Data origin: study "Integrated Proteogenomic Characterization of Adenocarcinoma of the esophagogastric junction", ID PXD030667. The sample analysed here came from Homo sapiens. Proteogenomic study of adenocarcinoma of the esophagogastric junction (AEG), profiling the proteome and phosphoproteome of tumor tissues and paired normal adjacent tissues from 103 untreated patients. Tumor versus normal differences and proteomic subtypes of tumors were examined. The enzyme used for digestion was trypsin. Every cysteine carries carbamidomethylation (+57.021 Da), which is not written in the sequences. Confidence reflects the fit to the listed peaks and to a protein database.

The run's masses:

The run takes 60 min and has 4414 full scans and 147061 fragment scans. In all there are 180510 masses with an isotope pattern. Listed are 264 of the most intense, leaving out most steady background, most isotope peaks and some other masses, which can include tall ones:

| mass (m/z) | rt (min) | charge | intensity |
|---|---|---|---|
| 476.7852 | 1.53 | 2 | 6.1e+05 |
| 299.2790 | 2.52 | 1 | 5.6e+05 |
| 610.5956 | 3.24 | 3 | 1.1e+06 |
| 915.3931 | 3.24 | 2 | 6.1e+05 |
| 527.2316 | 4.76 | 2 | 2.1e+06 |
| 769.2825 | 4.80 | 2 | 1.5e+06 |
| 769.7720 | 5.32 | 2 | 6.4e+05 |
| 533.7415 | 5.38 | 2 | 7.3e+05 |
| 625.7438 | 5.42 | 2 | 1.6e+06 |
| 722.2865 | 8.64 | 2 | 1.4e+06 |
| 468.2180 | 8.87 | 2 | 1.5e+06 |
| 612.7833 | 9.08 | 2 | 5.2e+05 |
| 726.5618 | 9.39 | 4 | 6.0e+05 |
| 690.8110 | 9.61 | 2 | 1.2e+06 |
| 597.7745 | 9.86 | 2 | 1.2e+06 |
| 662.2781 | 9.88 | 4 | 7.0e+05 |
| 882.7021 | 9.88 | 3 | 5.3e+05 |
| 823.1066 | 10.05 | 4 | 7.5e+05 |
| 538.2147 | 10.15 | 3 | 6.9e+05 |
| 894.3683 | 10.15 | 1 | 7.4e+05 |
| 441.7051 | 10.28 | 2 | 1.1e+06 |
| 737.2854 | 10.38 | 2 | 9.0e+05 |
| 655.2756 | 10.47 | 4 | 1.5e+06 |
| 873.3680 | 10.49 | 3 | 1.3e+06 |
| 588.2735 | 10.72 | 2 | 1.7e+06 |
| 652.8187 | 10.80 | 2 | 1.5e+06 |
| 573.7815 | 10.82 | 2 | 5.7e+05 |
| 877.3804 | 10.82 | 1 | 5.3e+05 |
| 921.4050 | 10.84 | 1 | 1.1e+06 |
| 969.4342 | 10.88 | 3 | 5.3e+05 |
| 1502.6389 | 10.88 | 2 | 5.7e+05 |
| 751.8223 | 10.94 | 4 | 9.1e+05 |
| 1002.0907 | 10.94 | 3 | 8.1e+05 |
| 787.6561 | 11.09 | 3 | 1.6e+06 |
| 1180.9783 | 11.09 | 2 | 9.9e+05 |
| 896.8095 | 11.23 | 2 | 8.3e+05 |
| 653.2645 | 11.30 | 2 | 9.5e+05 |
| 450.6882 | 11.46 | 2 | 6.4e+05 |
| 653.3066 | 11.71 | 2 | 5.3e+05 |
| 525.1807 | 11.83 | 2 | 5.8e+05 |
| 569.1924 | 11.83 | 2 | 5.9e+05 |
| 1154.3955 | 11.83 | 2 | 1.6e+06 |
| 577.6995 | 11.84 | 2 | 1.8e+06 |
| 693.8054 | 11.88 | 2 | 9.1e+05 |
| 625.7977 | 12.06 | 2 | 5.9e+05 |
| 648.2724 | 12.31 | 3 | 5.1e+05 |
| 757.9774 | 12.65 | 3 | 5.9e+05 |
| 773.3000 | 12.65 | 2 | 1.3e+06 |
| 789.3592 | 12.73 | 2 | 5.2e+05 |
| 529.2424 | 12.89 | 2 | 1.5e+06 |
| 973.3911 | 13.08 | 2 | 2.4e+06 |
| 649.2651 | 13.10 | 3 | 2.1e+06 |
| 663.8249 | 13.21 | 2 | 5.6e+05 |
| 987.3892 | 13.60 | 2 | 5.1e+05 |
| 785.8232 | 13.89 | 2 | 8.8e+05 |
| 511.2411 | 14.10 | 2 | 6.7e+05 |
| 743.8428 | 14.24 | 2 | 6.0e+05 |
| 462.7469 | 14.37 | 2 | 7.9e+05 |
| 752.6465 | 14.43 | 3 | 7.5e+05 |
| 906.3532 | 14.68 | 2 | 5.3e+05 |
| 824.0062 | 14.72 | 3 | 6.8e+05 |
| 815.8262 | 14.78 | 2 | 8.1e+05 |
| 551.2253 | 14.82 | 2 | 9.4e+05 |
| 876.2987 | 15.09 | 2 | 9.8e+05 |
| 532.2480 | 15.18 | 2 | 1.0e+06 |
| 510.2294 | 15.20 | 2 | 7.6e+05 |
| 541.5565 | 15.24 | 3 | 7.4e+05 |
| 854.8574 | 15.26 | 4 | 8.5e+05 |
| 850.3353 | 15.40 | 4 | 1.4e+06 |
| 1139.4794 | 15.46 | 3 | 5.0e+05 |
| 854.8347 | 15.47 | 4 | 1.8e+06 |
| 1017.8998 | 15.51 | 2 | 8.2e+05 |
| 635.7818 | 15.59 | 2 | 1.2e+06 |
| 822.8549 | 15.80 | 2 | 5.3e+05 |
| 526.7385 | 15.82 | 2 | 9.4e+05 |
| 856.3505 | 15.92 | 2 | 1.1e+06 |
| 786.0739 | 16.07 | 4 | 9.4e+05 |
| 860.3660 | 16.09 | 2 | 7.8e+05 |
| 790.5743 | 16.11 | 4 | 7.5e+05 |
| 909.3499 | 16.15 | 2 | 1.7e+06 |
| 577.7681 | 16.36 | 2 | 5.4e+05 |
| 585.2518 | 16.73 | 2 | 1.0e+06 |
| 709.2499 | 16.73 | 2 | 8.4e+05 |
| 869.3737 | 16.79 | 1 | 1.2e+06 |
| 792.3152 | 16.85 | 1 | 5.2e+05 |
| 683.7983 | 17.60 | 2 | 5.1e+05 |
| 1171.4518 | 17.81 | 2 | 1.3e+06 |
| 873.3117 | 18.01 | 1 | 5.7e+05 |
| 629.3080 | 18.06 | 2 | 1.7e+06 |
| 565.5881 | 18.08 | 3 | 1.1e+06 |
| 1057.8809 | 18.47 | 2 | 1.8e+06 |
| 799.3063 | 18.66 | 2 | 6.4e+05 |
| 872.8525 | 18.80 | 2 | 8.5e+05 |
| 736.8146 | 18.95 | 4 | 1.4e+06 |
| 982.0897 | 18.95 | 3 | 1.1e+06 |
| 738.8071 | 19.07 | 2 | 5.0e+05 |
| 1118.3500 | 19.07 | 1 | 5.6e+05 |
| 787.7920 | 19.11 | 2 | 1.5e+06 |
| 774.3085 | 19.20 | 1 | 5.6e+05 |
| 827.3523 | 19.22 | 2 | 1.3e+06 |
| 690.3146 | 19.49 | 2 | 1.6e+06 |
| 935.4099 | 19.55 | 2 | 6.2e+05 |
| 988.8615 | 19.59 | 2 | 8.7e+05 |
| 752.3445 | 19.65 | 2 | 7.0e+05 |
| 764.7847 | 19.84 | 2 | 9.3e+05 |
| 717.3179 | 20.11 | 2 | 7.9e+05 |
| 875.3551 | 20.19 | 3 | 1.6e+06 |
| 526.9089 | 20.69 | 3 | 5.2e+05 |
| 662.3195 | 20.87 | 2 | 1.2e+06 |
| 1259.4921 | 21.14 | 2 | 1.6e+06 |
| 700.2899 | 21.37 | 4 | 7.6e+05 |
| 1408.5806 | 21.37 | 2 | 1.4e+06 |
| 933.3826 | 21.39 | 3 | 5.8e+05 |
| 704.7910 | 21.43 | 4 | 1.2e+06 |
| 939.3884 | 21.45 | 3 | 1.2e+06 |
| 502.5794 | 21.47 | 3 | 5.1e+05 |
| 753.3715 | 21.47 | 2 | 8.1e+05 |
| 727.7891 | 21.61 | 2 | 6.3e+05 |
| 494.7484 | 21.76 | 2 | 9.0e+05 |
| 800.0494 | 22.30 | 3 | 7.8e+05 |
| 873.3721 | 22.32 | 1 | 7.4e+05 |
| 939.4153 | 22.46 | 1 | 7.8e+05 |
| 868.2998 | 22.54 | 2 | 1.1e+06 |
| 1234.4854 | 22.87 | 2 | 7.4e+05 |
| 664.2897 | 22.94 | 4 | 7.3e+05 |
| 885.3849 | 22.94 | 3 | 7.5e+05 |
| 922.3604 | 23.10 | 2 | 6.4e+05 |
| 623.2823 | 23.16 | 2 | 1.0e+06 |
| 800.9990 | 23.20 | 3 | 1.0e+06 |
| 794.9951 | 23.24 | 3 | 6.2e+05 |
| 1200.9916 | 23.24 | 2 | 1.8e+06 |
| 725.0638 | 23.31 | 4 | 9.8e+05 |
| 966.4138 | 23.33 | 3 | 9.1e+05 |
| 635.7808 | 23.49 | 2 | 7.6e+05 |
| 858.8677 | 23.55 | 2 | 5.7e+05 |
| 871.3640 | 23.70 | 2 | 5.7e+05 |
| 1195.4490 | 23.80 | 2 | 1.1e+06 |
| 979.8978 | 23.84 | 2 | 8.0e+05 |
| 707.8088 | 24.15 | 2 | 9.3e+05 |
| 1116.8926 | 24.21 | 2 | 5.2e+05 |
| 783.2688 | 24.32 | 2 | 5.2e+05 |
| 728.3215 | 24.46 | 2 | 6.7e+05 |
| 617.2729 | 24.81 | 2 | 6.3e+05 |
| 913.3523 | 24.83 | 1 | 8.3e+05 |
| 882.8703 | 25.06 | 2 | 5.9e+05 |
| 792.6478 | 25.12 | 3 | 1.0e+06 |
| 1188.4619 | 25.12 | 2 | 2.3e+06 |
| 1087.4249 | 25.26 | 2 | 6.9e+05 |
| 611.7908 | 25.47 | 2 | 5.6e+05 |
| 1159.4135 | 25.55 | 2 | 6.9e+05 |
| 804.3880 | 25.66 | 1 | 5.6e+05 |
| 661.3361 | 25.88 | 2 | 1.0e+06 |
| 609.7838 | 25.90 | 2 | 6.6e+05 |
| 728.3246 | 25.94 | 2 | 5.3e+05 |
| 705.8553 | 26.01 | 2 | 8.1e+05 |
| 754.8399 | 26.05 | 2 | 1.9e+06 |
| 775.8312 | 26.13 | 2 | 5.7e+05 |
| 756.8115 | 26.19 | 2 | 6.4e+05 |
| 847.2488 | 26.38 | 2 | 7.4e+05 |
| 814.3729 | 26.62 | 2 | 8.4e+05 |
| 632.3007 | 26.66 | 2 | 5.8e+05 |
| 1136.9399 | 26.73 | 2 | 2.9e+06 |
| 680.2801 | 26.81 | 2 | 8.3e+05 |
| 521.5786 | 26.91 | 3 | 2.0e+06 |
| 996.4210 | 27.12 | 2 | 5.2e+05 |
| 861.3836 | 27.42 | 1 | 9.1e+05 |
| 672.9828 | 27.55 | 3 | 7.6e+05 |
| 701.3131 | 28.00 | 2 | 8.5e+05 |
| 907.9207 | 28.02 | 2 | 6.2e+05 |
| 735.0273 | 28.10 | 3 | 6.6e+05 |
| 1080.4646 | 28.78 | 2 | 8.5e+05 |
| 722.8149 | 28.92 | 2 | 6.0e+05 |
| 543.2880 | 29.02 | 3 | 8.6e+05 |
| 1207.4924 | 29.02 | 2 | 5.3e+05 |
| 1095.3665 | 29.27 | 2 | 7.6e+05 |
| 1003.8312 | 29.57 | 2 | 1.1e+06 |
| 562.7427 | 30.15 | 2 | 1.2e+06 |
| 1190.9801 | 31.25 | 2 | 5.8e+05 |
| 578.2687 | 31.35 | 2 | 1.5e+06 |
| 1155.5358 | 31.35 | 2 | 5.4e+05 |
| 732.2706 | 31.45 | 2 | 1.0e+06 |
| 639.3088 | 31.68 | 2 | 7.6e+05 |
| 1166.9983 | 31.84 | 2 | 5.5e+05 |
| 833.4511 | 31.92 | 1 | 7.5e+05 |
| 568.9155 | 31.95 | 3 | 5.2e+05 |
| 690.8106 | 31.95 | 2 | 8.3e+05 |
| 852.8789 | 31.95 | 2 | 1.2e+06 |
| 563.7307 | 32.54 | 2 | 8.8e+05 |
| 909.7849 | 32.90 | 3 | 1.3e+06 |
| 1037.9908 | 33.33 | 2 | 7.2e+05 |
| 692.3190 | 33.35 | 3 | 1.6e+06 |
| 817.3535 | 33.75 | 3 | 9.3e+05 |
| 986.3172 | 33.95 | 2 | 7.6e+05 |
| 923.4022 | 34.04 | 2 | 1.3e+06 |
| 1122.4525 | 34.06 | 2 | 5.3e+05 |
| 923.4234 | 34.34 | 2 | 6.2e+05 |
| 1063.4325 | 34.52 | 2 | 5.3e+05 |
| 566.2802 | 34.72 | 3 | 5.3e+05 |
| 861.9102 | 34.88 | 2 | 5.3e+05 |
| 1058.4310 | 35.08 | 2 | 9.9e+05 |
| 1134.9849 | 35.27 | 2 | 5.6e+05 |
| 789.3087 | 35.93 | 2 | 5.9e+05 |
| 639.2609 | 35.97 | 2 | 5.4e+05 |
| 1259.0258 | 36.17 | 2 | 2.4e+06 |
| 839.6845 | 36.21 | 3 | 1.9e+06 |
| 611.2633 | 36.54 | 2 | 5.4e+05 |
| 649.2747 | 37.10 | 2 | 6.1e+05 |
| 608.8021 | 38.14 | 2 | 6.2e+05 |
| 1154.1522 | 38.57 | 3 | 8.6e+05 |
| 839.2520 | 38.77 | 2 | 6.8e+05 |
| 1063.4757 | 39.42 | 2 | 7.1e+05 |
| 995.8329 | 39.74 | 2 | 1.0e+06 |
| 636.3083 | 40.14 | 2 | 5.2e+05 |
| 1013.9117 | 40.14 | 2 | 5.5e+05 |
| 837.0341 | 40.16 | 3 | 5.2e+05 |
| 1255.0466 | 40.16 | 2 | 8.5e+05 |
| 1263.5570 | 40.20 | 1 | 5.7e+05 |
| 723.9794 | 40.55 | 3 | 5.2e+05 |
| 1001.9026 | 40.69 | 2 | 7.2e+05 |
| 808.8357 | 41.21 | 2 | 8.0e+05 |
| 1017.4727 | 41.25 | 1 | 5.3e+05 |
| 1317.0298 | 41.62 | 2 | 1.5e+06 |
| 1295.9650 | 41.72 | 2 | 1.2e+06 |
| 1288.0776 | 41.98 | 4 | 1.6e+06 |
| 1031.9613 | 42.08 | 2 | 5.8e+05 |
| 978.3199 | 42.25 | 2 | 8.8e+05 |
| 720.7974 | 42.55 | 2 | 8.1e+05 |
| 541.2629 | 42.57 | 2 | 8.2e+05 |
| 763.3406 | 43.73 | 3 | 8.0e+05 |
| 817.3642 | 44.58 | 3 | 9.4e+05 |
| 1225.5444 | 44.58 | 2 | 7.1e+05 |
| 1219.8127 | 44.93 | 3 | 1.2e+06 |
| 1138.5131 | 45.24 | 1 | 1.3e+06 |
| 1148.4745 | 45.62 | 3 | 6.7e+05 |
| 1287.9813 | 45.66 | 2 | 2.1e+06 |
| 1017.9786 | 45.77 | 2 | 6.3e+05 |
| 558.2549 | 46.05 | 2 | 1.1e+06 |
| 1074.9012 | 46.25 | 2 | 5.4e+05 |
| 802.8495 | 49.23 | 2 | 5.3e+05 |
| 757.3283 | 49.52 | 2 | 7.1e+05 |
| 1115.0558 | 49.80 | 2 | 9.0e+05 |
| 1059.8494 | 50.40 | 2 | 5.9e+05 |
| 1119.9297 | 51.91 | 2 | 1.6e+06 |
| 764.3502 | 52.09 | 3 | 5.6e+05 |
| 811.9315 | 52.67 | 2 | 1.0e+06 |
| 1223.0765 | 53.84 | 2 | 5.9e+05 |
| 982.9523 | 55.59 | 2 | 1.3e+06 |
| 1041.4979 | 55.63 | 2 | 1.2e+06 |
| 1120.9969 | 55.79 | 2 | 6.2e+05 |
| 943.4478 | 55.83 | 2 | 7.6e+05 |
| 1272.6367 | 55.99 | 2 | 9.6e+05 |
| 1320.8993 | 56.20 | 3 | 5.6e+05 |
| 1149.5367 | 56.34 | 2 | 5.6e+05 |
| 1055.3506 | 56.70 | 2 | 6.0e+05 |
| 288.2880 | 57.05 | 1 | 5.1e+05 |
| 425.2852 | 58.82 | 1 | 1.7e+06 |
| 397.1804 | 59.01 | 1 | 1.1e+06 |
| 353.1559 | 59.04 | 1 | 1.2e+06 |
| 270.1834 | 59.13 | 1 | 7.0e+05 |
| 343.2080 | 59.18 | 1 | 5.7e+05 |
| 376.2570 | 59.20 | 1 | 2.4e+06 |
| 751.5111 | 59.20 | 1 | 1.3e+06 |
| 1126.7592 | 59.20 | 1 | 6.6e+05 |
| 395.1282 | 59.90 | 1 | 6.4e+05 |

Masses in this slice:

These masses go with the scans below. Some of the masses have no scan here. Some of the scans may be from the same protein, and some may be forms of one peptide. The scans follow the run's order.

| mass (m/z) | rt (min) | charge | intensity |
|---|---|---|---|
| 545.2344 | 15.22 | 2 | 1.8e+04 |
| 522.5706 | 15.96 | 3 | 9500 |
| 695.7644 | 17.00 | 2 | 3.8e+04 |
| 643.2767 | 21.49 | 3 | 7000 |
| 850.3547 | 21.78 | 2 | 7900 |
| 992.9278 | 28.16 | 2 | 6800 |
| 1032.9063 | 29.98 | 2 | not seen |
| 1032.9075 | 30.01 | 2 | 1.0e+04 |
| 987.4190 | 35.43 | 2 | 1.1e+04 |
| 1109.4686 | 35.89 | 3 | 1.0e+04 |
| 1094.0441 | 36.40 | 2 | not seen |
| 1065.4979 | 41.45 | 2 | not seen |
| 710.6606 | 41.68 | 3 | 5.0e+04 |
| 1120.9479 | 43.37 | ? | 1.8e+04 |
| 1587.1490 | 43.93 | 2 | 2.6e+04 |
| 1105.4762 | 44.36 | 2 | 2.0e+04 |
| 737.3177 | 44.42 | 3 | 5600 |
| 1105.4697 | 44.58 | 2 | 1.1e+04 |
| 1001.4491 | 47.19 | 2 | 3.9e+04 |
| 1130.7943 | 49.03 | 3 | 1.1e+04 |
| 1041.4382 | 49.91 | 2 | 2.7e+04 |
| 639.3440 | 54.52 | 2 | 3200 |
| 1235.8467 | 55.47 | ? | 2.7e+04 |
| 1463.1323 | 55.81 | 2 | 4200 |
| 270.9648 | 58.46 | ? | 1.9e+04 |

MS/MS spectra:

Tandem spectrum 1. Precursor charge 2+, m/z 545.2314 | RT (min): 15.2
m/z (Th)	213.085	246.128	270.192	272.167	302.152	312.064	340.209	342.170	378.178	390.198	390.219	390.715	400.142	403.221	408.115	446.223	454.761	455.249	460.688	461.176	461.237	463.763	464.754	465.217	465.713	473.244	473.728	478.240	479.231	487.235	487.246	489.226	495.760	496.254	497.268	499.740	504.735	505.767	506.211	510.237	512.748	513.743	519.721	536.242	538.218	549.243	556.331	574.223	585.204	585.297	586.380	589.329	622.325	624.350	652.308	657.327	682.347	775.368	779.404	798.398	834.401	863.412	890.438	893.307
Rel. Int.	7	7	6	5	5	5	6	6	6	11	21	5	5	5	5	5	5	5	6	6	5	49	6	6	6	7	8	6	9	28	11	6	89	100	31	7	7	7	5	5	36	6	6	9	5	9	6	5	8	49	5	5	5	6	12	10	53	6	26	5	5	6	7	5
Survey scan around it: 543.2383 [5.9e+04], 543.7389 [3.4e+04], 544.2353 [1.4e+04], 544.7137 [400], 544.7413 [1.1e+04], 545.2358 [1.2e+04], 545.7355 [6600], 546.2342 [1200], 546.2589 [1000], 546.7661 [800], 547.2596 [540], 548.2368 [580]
What it could be:
#1 ET(ph)PPPESPR: 0.95
Peak annotations: y6 682.347; y5 585.297; y7 779.404; y7++ 390.198; b2-H3PO4 213.085; y3-NH3 342.170; b3 408.115; y2 272.167

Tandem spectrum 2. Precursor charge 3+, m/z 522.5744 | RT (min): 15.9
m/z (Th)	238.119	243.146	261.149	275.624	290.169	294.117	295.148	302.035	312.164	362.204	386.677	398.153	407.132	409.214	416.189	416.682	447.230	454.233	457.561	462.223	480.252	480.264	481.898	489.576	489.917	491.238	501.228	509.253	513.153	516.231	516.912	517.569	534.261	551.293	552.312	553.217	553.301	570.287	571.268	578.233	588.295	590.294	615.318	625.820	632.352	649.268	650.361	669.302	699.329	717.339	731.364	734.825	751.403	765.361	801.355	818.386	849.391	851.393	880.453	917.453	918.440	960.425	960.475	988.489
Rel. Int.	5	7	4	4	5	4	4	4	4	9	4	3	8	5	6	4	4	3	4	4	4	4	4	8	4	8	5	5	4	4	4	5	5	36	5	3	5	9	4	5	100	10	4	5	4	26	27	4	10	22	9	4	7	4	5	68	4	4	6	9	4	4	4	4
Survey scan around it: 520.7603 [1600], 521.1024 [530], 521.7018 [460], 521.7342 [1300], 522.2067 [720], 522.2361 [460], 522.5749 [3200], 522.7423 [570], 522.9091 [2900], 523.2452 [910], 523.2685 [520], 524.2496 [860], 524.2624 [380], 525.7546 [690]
What it could be:
#1 NKS(ph)PAAVTEPETNK: 0.99
Peak annotations: y5 588.295; y7 818.386; b6-H3PO4 551.293; b7-H3PO4 650.361; b6 649.268; y6 717.339; y6-H2O 699.329; y3 362.204; y8 917.453; y5-H2O 570.287; internal S(ph)PAA 407.132; y4 491.238; b8-H3PO4 751.403; b2 243.146; b8-H2O++ 416.189; b9-H3PO4 880.453; b5 578.233; y7-NH3 801.355; b4-H3PO4 409.214; b8 849.391; y9 988.489; b8-NH3++ 416.682; precursor-H3PO4+++ 489.917; b9-H2O 960.425; b3-H3PO4 312.164; y5-NH3 571.268; b5-H3PO4 480.252

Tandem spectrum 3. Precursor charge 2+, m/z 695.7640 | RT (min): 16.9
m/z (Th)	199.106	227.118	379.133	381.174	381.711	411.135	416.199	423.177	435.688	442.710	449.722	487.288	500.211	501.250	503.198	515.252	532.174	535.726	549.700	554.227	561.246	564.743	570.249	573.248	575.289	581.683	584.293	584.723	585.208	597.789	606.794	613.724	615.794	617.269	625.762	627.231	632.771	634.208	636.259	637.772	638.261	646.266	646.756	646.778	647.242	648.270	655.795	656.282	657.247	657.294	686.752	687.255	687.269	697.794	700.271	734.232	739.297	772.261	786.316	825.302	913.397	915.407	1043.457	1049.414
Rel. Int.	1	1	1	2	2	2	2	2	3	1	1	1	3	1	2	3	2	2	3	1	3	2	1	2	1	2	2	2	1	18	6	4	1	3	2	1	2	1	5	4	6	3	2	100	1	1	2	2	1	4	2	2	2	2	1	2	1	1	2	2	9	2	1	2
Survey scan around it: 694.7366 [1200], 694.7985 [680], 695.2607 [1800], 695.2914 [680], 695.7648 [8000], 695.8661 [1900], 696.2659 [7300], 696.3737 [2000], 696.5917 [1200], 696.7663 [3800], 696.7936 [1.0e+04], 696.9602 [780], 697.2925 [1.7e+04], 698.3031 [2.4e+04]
What it could be: no reliable match

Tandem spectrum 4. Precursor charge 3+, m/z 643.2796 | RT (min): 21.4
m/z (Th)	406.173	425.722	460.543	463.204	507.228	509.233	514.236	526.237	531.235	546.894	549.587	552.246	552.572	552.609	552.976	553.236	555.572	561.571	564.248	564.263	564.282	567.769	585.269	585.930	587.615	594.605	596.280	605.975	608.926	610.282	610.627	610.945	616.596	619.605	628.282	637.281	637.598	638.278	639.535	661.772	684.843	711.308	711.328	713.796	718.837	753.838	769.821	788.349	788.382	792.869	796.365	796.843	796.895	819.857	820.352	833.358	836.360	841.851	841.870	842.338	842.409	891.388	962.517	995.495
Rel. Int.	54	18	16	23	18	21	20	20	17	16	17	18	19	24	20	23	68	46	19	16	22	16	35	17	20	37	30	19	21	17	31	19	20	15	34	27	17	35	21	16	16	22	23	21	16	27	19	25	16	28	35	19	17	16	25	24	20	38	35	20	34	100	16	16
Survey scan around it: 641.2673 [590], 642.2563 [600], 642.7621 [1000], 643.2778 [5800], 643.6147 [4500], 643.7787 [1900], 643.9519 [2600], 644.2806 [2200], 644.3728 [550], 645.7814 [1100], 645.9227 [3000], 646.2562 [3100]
What it could be:
#1 AGQHS(ph)PLREEHVTCVQ: 0.65
Peak annotations: b15++ 891.388; y3 406.173; b14++ 841.851; b15-H3PO4++ 842.409; precursor-H3PO4+++ 610.627; b14-H3PO4++ 792.869; precursor-H2O+++ 637.281; b14-NH3++ 833.358; b5-H3PO4 463.204; b12++ 711.328; y13++ 836.360; internal REEH 552.246; y4 507.228; precursor-NH3+++ 637.598; b11++ 661.772; y12-H3PO4++ 718.837; y15+++ 619.605

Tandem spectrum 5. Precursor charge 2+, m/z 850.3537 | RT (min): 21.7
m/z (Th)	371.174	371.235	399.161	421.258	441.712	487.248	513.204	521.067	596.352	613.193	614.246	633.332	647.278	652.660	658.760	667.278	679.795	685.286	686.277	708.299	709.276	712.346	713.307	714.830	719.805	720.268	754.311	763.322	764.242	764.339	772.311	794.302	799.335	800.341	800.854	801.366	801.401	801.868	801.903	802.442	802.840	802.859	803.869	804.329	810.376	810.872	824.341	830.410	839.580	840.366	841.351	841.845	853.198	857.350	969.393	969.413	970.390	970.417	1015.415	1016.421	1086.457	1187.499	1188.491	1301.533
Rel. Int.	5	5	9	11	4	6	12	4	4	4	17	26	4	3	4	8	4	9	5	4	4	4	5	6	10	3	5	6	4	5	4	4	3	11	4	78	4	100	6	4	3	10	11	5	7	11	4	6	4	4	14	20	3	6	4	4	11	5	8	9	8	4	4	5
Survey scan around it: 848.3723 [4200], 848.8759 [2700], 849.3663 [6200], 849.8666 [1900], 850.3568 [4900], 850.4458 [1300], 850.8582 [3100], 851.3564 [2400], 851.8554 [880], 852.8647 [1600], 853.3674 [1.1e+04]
What it could be:
#1 SSSHNTASQS(ph)PDFVR: 0.98
Peak annotations: precursor-H3PO4++ isotope 801.868; precursor-H3PO4++ 801.366; y5 633.332; precursor-NH3++ 841.845; b6 614.246; precursor-H2O++ 841.351; b5 513.204; y3 421.258; y6 800.341; y12++ 719.805; y8 isotope 1016.421; b4 399.161; b7 685.286; y9 1086.457; y8 1015.415; b7-H2O 667.278; y13++ 763.322; y7-H3PO4 830.410; b8-H2O 754.311; y11 1301.533; b10-H3PO4 969.393; b8 772.311; y10 1187.499

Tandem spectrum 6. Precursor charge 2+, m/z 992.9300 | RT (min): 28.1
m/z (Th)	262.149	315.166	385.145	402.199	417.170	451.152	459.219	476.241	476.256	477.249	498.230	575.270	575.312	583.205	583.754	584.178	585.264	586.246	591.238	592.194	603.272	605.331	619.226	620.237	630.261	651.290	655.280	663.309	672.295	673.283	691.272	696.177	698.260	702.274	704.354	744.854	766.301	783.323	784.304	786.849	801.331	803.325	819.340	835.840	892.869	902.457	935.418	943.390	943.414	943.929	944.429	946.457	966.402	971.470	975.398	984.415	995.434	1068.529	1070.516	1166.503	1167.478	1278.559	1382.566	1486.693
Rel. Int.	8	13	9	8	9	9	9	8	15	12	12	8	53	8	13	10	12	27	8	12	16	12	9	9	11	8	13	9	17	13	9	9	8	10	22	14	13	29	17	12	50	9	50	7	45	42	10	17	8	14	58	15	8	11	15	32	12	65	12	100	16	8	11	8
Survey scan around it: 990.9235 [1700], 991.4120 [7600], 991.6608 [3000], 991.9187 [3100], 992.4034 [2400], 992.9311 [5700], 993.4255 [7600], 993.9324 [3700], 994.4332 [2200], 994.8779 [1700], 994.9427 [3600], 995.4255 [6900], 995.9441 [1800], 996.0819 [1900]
What it could be:
#1 TVNSGGSSEPS(ph)PTEVDVSR: 0.99
Peak annotations: y10 1166.503; y10-H3PO4 1068.529; y5 575.312; b9 819.340; b9-H2O 801.331; y17++ 892.869; y8 902.457; precursor-NH3++ 984.415; y15-H2O++ 783.323; b7-NH3 586.246; y6 704.354; b8-H2O 672.295; b7 603.272; precursor-H3PO4++ 943.929; b8-NH3 673.283; b3 315.166; y10++ 583.754; b6-H2O 498.230; y16-H3PO4++ 786.849; b7-H2O 585.264; y9-H3PO4 971.470; y12 1382.566; b5 459.219; y4 476.241; b4 402.199; y2 262.149; y16++ 835.840

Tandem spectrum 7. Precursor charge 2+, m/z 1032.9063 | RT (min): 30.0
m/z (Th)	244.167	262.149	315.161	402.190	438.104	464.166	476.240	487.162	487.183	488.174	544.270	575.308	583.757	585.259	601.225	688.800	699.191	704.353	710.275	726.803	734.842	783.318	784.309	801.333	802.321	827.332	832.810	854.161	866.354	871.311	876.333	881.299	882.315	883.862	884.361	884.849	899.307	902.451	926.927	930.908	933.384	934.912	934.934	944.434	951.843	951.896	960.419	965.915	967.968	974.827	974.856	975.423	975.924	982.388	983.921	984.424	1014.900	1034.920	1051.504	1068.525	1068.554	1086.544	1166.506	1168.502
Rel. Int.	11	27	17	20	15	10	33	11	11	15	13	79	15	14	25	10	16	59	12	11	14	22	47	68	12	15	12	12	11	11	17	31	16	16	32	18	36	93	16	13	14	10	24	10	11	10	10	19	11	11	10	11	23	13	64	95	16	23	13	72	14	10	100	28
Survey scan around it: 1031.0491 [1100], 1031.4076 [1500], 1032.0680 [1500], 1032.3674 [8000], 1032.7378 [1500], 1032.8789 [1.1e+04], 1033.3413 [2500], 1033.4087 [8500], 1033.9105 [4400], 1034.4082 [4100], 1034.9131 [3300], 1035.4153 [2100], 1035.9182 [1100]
Against scan 6, this peptide measures about 79.95 Da heavier. Recurring here: that scan's b4, y2, y4, y5, y6, y8, y10 and y10++. Moved by the same mass: that scan's b9 to 899.307.
What it could be:
#1 TVNSGGS(ph)SEPS(ph)PTEVDVSR: 0.60
#2 TVNSGGSS(ph)EPS(ph)PTEVDVSR: 0.25
#3 TVNS(ph)GGSSEPS(ph)PTEVDVSR: 0.15
Peak annotations (top candidate): y10 1166.506; precursor-H3PO4++ isotope 984.424; y8 902.451; y5 575.308; y10-H3PO4 1068.525; b9-H3PO4 801.333; precursor-H3PO4++ 983.921; y6 704.353; b9 899.307; y4 476.240; y17-H3PO4++ isotope 884.361; b9-H2O 881.299; y2 262.149; y15-H3PO4++ 783.318; b4 402.190; b3 315.161; y17-H3PO4++ 883.862; y10++ 583.757; b7-H3PO4 585.259; y18-H3PO4++ 933.384; y18++ 982.388; a9 871.311

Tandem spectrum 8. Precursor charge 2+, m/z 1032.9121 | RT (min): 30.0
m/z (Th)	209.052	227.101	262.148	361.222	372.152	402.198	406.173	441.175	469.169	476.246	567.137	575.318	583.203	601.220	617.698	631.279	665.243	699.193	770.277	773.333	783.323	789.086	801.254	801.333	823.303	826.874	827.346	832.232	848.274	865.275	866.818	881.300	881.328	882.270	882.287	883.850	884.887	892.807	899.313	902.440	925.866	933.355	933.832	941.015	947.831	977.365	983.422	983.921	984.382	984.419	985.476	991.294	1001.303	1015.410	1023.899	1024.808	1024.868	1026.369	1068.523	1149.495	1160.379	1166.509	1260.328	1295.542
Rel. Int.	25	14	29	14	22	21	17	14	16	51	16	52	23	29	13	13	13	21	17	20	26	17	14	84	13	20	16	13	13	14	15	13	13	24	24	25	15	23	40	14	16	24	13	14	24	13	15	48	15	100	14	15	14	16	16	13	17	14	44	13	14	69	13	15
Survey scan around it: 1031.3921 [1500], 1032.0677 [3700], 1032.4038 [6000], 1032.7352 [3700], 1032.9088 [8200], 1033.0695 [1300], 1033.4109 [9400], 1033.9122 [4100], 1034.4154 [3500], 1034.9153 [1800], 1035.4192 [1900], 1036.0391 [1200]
What it could be:
#1 TVNSGGSS(ph)EPS(ph)PTEVDVSR: 0.40
#2 TVNSGGS(ph)SEPS(ph)PTEVDVSR: 0.40
#3 TVNS(ph)GGSSEPS(ph)PTEVDVSR: 0.05
#4 T(ph)VNSGGSSEPS(ph)PTEVDVSR: 0.05
Peak annotations (top candidate): precursor-H3PO4++ isotope 984.419; b9-H3PO4 801.333; y10 1166.509; y5 575.318; y4 476.246; precursor-H3PO4++ 983.921; y10-H3PO4 1068.523; b9 899.313; y2 262.148; y15-H3PO4++ 783.323; y17-H3PO4++ 883.850; b9-NH3 882.287; b4 402.198; b8 770.277; precursor-H2O++ 1023.899; y16-H2O++ 866.818; y11 1295.542; y8 902.440; internal EP 227.101; y3 361.222; y15-H2O++ 823.303; b9-H2O 881.300; y10-NH3 1149.495

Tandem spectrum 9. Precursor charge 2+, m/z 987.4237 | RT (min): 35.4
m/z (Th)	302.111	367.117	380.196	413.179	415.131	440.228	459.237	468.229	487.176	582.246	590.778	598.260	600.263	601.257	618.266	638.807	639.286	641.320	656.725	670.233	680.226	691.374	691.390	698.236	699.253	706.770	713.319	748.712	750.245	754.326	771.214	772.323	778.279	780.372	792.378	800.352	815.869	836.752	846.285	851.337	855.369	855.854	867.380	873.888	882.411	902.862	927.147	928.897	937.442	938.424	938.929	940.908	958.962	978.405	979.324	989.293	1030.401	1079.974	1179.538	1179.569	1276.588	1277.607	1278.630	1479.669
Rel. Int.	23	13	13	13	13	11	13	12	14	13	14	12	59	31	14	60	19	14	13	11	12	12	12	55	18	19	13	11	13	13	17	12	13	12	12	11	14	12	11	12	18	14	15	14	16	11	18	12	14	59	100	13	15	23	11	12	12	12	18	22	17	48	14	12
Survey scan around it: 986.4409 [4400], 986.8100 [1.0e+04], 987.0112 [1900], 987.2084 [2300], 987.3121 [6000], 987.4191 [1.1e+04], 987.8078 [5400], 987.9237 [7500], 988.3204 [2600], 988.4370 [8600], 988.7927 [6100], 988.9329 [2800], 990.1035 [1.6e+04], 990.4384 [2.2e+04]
What it could be:
#1 LGGS(ph)TSDPPSSQSFSFHR: 0.30
#2 LGGSTS(ph)DPPSSQSFSFHR: 0.15
#3 LGGST(ph)SDPPSSQSFSFHR: 0.10
Peak annotations (top candidate): precursor-H3PO4++ isotope 938.929; y11++ 638.807; precursor-H3PO4++ 938.424; b7-H3PO4 600.263; b7 698.236; precursor-H2O++ 978.405; y10 1179.569; y11 1276.588; y6 780.372; b7-H2O 680.226

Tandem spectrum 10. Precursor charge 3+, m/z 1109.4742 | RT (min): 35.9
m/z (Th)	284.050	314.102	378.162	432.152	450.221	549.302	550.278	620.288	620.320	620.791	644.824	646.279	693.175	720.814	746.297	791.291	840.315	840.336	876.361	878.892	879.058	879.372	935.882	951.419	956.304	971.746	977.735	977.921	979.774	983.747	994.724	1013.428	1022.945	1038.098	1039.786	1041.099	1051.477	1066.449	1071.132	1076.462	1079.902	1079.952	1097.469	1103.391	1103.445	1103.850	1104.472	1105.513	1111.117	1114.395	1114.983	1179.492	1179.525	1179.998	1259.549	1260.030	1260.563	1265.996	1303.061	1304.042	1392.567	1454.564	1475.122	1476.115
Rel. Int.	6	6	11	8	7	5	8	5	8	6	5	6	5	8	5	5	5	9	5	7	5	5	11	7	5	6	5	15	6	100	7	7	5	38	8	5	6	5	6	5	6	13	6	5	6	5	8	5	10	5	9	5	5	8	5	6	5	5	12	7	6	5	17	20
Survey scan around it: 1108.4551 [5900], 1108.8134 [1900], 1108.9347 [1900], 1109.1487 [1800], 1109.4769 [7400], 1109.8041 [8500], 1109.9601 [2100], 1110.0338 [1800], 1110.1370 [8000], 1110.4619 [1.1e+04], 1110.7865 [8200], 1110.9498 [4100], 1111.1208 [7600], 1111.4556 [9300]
What it could be:
#1 DVYPSCSSTTASTVGNSSSHNTASQS(ph)PDFVR: 0.45
#2 DVYPSCSSTTASTVGNSSSHNTAS(ph)QSPDFVR: 0.10
Peak annotations (top candidate): y28+++ 983.747; y29+++ 1038.098; y28++ 1475.122; y25++ 1303.061; y17++ 935.882; b3 378.162; y21++ 1114.983; b20++ 1013.428; y30+++ 1071.132; y24++ 1259.549

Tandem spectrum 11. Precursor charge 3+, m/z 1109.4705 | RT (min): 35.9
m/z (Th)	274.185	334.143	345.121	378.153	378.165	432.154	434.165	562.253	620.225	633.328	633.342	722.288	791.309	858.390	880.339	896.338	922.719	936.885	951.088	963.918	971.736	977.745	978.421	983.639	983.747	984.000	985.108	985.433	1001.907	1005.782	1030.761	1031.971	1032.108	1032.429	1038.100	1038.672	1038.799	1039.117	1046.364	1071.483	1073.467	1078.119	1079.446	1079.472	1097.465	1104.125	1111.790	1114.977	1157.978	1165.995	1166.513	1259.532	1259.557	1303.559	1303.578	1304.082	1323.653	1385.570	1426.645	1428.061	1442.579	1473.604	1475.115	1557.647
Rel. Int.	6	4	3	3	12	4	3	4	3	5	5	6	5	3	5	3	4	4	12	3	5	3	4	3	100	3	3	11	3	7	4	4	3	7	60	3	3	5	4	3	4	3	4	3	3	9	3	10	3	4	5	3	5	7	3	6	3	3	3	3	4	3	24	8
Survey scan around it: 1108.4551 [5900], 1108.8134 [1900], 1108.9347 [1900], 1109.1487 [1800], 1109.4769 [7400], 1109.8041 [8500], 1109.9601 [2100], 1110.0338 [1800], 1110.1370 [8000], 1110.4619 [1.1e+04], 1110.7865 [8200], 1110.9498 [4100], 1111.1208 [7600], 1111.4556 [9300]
What it could be:
#1 DVYPSCSSTTASTVGNSSSHNTASQS(ph)PDFVR: 0.70
#2 DVYPSCSSTTASTVGNSSSHNTAS(ph)QSPDFVR: 0.10
Peak annotations (top candidate): y28+++ 983.747; y29+++ 1038.100; y28++ 1475.115; b3 378.165; y18++ 985.433; y21++ 1114.977; y2 274.185; b6 722.288; y24++ 1259.557; b7-H2O 791.309; y5 633.342; internal PSCS 432.154; b5 562.253; y16-H3PO4++ 858.390; b8 896.338; y20++ 1079.472; internal PSC 345.121

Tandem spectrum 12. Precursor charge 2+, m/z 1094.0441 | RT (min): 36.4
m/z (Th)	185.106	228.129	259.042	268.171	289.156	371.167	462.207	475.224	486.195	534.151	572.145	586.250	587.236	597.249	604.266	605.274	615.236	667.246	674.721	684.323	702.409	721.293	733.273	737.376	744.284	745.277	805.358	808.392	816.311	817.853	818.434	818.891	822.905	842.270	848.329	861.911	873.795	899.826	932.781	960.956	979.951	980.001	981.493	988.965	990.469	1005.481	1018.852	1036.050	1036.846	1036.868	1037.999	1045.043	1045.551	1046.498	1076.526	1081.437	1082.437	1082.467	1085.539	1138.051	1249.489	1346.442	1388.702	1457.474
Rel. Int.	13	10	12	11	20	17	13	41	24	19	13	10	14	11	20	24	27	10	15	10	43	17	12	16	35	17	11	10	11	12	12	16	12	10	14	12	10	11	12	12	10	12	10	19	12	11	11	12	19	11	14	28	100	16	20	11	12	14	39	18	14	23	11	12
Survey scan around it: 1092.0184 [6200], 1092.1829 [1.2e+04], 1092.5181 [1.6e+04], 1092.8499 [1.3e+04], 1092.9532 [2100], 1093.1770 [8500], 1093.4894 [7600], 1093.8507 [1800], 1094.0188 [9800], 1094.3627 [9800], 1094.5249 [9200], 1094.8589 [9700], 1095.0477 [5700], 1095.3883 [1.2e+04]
What it could be: no reliable match

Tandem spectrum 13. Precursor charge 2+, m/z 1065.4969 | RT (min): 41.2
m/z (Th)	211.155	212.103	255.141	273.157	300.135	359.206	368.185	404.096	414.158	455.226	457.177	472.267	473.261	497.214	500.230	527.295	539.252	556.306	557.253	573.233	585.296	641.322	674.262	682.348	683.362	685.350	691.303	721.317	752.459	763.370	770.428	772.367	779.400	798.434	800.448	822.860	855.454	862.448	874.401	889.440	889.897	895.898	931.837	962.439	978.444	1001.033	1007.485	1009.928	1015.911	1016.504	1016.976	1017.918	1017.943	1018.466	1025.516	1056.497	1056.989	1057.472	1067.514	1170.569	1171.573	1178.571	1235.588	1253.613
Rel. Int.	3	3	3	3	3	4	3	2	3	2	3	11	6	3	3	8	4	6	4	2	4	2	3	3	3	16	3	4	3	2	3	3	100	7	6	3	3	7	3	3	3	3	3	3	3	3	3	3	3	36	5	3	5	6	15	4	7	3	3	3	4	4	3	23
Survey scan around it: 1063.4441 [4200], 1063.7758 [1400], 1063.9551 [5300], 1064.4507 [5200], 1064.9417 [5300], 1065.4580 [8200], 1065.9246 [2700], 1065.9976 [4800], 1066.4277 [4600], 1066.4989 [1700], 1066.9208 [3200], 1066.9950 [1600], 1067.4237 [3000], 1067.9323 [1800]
Against scan 1, this peptide measures about 1040.53 Da heavier. Shared peaks include scan 1's y5, y6 and y7.
What it could be:
#1 KGSPVSEIGWET(ph)PPPESPR: 0.99
Peak annotations: y7 779.400; precursor-H3PO4++ 1016.504; b12-H3PO4 1253.613; b7 685.350; precursor-NH3++ 1056.989; y8-H3PO4 862.448; b8 798.434; b6 556.306; y5 585.296; y3 359.206; precursor-H2O++ 1056.497; b11 isotope 1171.573; b9 855.454; y6 682.348; b11 1170.569; y14-NH3++ 822.860; b18++ 978.444; b3-H2O 255.141; b3 273.157

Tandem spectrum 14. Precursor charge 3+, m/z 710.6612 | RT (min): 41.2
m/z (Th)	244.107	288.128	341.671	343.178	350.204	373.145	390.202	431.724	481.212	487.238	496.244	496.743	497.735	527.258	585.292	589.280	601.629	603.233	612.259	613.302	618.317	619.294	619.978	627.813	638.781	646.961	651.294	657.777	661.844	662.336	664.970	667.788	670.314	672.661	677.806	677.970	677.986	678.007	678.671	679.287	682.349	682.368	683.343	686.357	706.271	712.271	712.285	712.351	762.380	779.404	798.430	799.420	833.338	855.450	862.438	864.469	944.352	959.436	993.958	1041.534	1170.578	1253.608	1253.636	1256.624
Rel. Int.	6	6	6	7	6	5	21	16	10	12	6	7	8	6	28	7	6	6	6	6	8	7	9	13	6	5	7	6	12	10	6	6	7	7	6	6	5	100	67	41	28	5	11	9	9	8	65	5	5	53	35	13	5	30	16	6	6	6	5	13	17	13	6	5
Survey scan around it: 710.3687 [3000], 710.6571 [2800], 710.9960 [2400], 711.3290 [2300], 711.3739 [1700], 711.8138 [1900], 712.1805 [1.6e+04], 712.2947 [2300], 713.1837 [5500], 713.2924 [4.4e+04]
The same neutral mass as scan 13, in a different charge state and at about the same time. Recurring here: that scan's b8, b9, b11, y5, y6 and y7.
What it could be:
#1 KGSPVSEIGWET(ph)PPPESPR: 0.90
Peak annotations: precursor-H3PO4+++ 678.007; y7 779.404; b8 798.430; b9 855.450; y6 682.349; y5 585.292; y7++ 390.202; b11 1170.578; y8-H3PO4 862.438; y8-H3PO4++ 431.724; b12-H3PO4 1253.608; b10 1041.534; b7++ 343.178; y9-H3PO4++ isotope 496.743; y10-H3PO4++ 589.280; y9-H3PO4++ 496.244; internal GW 244.107; y11-H2O++ 657.777; b12-NH3++ 667.788; y7-NH3 762.380

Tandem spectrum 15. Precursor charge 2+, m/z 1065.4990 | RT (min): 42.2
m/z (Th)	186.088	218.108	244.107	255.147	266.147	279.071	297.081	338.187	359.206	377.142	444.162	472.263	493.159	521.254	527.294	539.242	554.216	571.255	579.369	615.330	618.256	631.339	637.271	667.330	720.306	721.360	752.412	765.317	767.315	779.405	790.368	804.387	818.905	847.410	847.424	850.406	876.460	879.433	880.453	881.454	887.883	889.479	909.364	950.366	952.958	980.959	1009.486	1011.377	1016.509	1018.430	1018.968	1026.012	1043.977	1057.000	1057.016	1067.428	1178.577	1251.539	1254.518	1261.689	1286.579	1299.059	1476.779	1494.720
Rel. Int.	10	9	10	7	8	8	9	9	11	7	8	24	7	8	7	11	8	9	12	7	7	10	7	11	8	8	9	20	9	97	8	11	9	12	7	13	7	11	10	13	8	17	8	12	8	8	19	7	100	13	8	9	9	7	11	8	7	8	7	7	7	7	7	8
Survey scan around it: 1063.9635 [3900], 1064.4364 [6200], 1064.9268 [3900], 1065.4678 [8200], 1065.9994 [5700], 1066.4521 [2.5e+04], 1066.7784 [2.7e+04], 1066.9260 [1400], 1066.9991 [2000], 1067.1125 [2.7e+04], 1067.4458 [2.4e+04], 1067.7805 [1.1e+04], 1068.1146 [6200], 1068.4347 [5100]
What it could be:
#1 KGS(ph)PVSEIGWETPPPESPR: 0.75
#2 KGSPVS(ph)EIGWETPPPESPR: 0.15
Peak annotations (top candidate): precursor-H3PO4++ 1016.509; y7 779.405; b7 765.317; y9 1009.486; y3 359.206; y8 880.453; y13 1494.720; b3-H3PO4 255.147

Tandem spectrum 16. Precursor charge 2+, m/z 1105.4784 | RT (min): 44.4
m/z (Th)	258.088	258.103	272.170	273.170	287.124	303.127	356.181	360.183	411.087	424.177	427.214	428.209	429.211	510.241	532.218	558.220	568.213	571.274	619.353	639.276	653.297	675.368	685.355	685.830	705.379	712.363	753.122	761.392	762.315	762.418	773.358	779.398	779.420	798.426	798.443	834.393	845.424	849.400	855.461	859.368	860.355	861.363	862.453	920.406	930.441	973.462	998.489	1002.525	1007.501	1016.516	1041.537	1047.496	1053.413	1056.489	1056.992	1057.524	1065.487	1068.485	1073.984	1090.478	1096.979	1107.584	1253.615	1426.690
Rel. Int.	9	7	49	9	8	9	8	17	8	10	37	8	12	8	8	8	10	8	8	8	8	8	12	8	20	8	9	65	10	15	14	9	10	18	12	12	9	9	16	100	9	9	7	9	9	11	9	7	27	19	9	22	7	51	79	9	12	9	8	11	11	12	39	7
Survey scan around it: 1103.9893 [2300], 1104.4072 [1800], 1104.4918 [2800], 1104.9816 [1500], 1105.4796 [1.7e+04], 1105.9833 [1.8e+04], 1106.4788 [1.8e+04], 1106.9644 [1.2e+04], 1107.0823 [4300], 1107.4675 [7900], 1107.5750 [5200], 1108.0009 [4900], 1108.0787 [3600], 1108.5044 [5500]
Relative to scan 13, the neutral mass is about 79.96 Da heavier. Recurring here: scan 13's b7, b8 and b9. Moved by the same mass: that scan's y6 to 762.315, y7 to 859.368.
What it could be:
#1 KGSPVSEIGWET(ph)PPPES(ph)PR: 0.99
Peak annotations: y7 859.368; precursor-H3PO4++ isotope 1056.992; y7-H3PO4 761.392; precursor-H3PO4++ 1056.489; y2 272.170; b12-H3PO4 1253.615; b9 855.461; b14++ 773.358; b7 685.355; b8 798.443; precursor-NH3++ 1096.979; y6 762.315; y4 568.213; y16-H3PO4++ 920.406; b10 1041.537

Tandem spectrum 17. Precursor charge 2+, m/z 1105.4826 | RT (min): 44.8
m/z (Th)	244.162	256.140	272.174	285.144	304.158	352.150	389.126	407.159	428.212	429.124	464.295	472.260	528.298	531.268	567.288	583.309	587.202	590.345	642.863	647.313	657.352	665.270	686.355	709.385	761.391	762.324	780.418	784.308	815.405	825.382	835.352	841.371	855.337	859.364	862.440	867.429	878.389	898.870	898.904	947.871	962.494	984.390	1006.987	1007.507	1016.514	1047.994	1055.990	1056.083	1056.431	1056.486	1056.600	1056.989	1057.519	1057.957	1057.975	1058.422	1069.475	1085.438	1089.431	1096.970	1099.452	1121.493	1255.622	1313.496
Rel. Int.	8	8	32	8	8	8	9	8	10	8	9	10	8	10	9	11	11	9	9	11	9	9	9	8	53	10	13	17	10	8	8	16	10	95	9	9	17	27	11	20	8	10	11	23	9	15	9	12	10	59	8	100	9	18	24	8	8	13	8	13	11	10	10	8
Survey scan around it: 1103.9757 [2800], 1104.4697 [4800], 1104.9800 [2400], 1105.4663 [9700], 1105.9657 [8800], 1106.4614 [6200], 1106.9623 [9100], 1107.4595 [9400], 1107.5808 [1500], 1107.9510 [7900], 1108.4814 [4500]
The same precursor as scan 16 and at about the same time. A modification may sit on another residue here, which would move the fragments between the two sites. Shared peaks include scan 16's y2, y6 and y7.
What it could be:
#1 KGS(ph)PVSEIGWETPPPES(ph)PR: 0.60
#2 KGSPVS(ph)EIGWETPPPES(ph)PR: 0.25
Peak annotations (top candidate): precursor-H3PO4++ isotope 1056.989; y7 859.364; precursor-H3PO4++ 1056.486; y7-H3PO4 761.391; y2 272.174; b8 878.389; y7-H2O 841.371; precursor-NH3++ 1096.970; b8-H3PO4 780.418; internal PVSEIG 583.309; y6 762.324; b10 1121.493; y5-H3PO4 567.288; y5 665.270; y8-H3PO4 862.440

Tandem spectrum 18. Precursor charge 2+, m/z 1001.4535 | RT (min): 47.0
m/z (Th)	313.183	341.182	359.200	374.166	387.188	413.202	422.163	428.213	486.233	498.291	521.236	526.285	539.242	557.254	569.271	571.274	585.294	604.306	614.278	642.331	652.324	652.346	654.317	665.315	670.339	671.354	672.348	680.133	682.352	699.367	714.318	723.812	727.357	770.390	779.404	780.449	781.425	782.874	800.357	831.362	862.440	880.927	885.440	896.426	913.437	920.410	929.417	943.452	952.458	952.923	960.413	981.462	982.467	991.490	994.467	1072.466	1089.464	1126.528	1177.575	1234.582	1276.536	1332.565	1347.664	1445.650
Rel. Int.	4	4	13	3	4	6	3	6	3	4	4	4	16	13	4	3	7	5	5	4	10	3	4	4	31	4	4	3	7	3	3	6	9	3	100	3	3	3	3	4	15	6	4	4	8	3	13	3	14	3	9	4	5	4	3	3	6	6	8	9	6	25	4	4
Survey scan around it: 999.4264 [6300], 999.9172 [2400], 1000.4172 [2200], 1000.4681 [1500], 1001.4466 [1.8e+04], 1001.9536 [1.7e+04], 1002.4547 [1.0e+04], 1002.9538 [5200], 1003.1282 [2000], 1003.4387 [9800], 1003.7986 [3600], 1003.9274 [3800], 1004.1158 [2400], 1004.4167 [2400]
Compared with scan 14, this peptide measures about 128.07 Da lighter. The peaks in common include scan 14's y5, y6 and y7.
What it could be:
#1 GSPVSEIGWET(ph)PPPESPR: 0.99
Peak annotations: y7 779.404; b7 670.339; y11 1332.565; b6-H2O 539.242; y8-H3PO4 862.440; precursor-H3PO4++ 952.458; b6 557.254; y3 359.200; y16++ 929.417; b7-H2O 652.324; y8 960.413; b8 727.357; y11-H3PO4 1234.582; y10-H3PO4 1177.575; b9 913.437; y6 682.352; y5 585.294; y9 1089.464; internal PVSE 413.202; b5 428.213; internal PVSEI 526.285; internal SEIG 387.188; a9 885.440; y14++ 831.362; y6-NH3 665.315; y9-H3PO4 991.490; y12-H3PO4 1347.664; y12 1445.650; b4 341.182; y12-H2O++ 714.318; internal EIGW 486.233; a8 699.367; y16-H2O++ 920.410

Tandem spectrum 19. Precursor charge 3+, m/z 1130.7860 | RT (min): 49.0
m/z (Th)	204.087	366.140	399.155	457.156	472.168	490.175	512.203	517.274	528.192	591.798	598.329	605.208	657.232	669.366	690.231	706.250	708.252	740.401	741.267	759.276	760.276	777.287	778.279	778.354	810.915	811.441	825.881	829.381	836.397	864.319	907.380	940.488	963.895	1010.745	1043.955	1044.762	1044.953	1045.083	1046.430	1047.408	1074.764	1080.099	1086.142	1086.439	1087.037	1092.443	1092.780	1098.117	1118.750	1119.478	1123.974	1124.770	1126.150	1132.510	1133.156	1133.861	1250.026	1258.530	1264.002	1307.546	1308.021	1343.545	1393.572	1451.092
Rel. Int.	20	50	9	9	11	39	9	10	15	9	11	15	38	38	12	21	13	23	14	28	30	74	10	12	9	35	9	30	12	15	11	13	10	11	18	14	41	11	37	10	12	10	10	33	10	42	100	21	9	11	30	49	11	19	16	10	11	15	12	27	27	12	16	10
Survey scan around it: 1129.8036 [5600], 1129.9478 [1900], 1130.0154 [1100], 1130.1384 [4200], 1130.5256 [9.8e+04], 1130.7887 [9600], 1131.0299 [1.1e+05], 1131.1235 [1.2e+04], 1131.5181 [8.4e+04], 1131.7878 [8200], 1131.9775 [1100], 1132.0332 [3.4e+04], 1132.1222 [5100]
What it could be:
#1 DGSTEDTASS(ph)LCGEEDTEDEELEAAASHLNK: 0.85
Peak annotations: y30+++ isotope 1092.780; b8 777.287; precursor-H2O+++ 1124.770; y30+++ 1092.443; b5 490.175; y6 669.366; b11-H3PO4 1046.430; y8 811.441; y20++ 1123.974; b8-H2O 759.276; y23++ 1307.546; y7 740.401; precursor-H3PO4+++ 1098.117; b7 706.250; y19++ 1043.955; y25++ 1393.572; b9 864.319; y23-H3PO4++ 1258.530; b6 605.208; y9 940.488; y22++ 1264.002; y14++ 778.354; b5-H2O 472.168; y5 598.329; y26++ 1451.092; y11++ 591.798

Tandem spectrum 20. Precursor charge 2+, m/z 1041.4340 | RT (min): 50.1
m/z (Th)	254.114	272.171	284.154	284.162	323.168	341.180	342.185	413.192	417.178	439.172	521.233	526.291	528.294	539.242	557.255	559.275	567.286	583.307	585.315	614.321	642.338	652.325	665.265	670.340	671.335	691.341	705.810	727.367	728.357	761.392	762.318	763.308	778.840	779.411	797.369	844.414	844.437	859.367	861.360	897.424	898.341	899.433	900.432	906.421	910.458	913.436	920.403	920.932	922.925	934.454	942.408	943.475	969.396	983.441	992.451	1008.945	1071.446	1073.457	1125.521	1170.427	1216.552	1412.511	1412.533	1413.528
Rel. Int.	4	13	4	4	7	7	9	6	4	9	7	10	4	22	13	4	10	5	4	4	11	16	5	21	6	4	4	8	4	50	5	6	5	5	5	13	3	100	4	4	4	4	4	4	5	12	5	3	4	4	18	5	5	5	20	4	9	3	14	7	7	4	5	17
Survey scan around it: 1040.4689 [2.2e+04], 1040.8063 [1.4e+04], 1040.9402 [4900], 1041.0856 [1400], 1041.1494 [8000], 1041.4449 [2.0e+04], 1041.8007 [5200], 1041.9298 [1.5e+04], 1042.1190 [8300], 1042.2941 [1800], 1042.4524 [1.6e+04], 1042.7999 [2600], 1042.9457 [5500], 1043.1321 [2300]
Compared with scan 18, the neutral mass is about 79.96 Da heavier. The peaks in common include that scan's b4, b6, b7, b8 and b9. Shifted by that mass: scan 18's y3 to 439.172, y5 to 665.265, y6 to 762.318, y7 to 859.367, y11 to 1412.533.
What it could be:
#1 GSPVSEIGWET(ph)PPPES(ph)PR: 0.99
Peak annotations: y7 859.367; y7-H3PO4 761.392; b6-H2O 539.242; b7 670.340; precursor-H3PO4++ 992.451; y8-H3PO4 942.408; b7-H2O 652.325; b11-H3PO4 1125.521; b6 557.255; y2 272.171; b9 913.436; y5-H3PO4 567.286; y9-H3PO4 1071.446; y3 439.172; b8 727.367; b4 341.180; b4-H2O 323.168; y12++ 763.308; y5 665.265; y16-H3PO4++ 920.403; y11 1412.533; y6 762.318; y16++ 969.396; internal PVSEIG 583.307; y13-H3PO4++ 778.840; internal SPV 284.162

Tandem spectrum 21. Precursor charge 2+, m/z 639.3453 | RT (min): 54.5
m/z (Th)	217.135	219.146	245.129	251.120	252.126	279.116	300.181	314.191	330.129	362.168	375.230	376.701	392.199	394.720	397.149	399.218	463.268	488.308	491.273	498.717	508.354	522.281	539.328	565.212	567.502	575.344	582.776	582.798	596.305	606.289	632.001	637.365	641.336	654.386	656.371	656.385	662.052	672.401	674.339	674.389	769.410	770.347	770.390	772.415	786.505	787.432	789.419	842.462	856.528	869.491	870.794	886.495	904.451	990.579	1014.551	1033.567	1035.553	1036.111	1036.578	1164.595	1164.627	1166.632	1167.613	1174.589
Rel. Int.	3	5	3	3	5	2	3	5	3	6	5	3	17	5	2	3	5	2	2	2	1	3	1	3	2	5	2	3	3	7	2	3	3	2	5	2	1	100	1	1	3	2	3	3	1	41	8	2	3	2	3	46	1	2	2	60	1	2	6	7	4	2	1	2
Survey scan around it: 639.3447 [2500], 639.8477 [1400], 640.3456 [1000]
What it could be:
#1 IMFVDPSLTVR: 0.99
Peak annotations: y6 672.401; y9 1033.567; y8 886.495; y7 787.432; b3 392.199; y10 1164.595; b5 606.289; internal FVD 362.168; y3 375.230; a4 463.268; y5 575.344; internal MF-CO 251.120; internal PSLT 399.218; b2 245.129; y10++ 582.798; y7-NH3 770.390; y7-H2O 769.410; a2 217.135; y4 488.308; internal MF 279.116; b4 491.273; y6-H2O 654.386

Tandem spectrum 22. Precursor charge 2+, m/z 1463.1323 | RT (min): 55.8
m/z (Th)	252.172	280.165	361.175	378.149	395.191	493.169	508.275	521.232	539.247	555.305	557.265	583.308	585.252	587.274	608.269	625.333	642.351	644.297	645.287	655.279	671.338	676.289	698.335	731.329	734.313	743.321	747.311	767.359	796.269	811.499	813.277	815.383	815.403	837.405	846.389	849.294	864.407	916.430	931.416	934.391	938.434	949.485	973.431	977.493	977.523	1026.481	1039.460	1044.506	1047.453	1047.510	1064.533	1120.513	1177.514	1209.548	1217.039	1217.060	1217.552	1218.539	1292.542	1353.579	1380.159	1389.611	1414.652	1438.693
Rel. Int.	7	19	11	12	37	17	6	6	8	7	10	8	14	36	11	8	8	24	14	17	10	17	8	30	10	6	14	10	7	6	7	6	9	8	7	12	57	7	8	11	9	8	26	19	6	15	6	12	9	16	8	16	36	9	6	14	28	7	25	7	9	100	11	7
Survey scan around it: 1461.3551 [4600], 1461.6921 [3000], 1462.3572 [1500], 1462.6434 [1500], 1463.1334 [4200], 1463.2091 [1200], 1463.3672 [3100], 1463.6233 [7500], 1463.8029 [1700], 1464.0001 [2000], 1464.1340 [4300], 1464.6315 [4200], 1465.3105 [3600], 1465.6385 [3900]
What it could be:
#1 S(ph)PLDPDSGLLSCTLPN(deam)GFGGQSGPEGER: 0.90
Peak annotations: y14 1389.611; b9-H3PO4 864.407; b4-H3PO4 395.191; y12 1177.514; y5 587.274; y7 731.329; y24++ isotope 1217.552; y10 973.431; y13 1292.542; y6 644.297; b10-H3PO4 977.493; b3-H3PO4 280.165; b4 493.169; y11 1120.513; y24++ 1217.060; b8 849.294; b3 378.149; internal PDSGLL 583.308; b11-H3PO4 1064.533; b14-H3PO4 1438.693; y9 916.430; y15-NH3++ 743.321

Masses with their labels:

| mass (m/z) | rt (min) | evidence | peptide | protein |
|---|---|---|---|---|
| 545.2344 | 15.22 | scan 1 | ET(ph)PPPESPR | SNTB1 |
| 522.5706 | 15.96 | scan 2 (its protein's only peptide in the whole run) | NKS(ph)PAAVTEPETNK | KATNA1 (rests on one peptide) |
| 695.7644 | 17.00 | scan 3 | unknown | - |
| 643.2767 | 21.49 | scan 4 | AGQHS(ph)PLREEHVTCVQ (uncertain) | SENP3, if the peptide is right |
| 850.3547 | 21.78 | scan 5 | SSSHNTASQS(ph)PDFVR | FBXO38 |
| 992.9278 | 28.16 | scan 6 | TVNSGGSSEPS(ph)PTEVDVSR | FBXO38 |
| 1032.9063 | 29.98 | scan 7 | TVNSGGS(ph)SEPS(ph)PTEVDVSR (site uncertain) | FBXO38 |
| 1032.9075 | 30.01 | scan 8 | TVNSGGSS(ph)EPS(ph)PTEVDVSR (site uncertain) | FBXO38 |
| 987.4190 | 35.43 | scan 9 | LGGS(ph)TSDPPSSQSFSFHR (only a guess) | SNTB1, if the peptide is right |
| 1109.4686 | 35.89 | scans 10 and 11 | DVYPSCSSTTASTVGNSSSHNTASQS(ph)PDFVR (uncertain) | FBXO38, if the peptide is right |
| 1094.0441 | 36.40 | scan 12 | unknown | - |
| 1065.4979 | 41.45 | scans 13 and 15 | KGSPVSEIGWET(ph)PPPESPR | SNTB1 |
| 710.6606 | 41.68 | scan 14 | KGSPVSEIGWET(ph)PPPESPR | SNTB1 |
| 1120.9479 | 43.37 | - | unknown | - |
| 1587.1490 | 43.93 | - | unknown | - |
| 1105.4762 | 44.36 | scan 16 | KGSPVSEIGWET(ph)PPPES(ph)PR | SNTB1 |
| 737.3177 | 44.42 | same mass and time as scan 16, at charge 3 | KGSPVSEIGWET(ph)PPPES(ph)PR | SNTB1 |
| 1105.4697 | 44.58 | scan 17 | KGS(ph)PVSEIGWETPPPES(ph)PR (site uncertain) | SNTB1 |
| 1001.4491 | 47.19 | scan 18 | GSPVSEIGWET(ph)PPPESPR | SNTB1 |
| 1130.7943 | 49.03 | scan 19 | DGSTEDTASS(ph)LCGEEDTEDEELEAAASHLNK | BRF1 |
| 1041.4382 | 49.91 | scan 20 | GSPVSEIGWET(ph)PPPES(ph)PR | SNTB1 |
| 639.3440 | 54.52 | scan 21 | IMFVDPSLTVR | AGR2 (or a close relative) |
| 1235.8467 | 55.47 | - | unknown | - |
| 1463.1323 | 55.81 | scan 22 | S(ph)PLDPDSGLLSCTLPN(deam)GFGGQSGPEGER | SENP3 |
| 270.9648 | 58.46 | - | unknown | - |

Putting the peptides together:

- Scans 1, 13, 14, 15, 16, 17, 18 and 20: 3 peptides of Beta-1-syntrophin (SNTB1, Q13884). These scans cover residues 203-221 of its 538 residues. Scan 9 may belong here too.
- Scans 5, 6, 7 and 8: 2 peptides of F-box only protein 38 (FBXO38, Q6PIJ6). These scans cover residues 715-748 of its 1188 residues. Scans 10 and 11 may belong here too.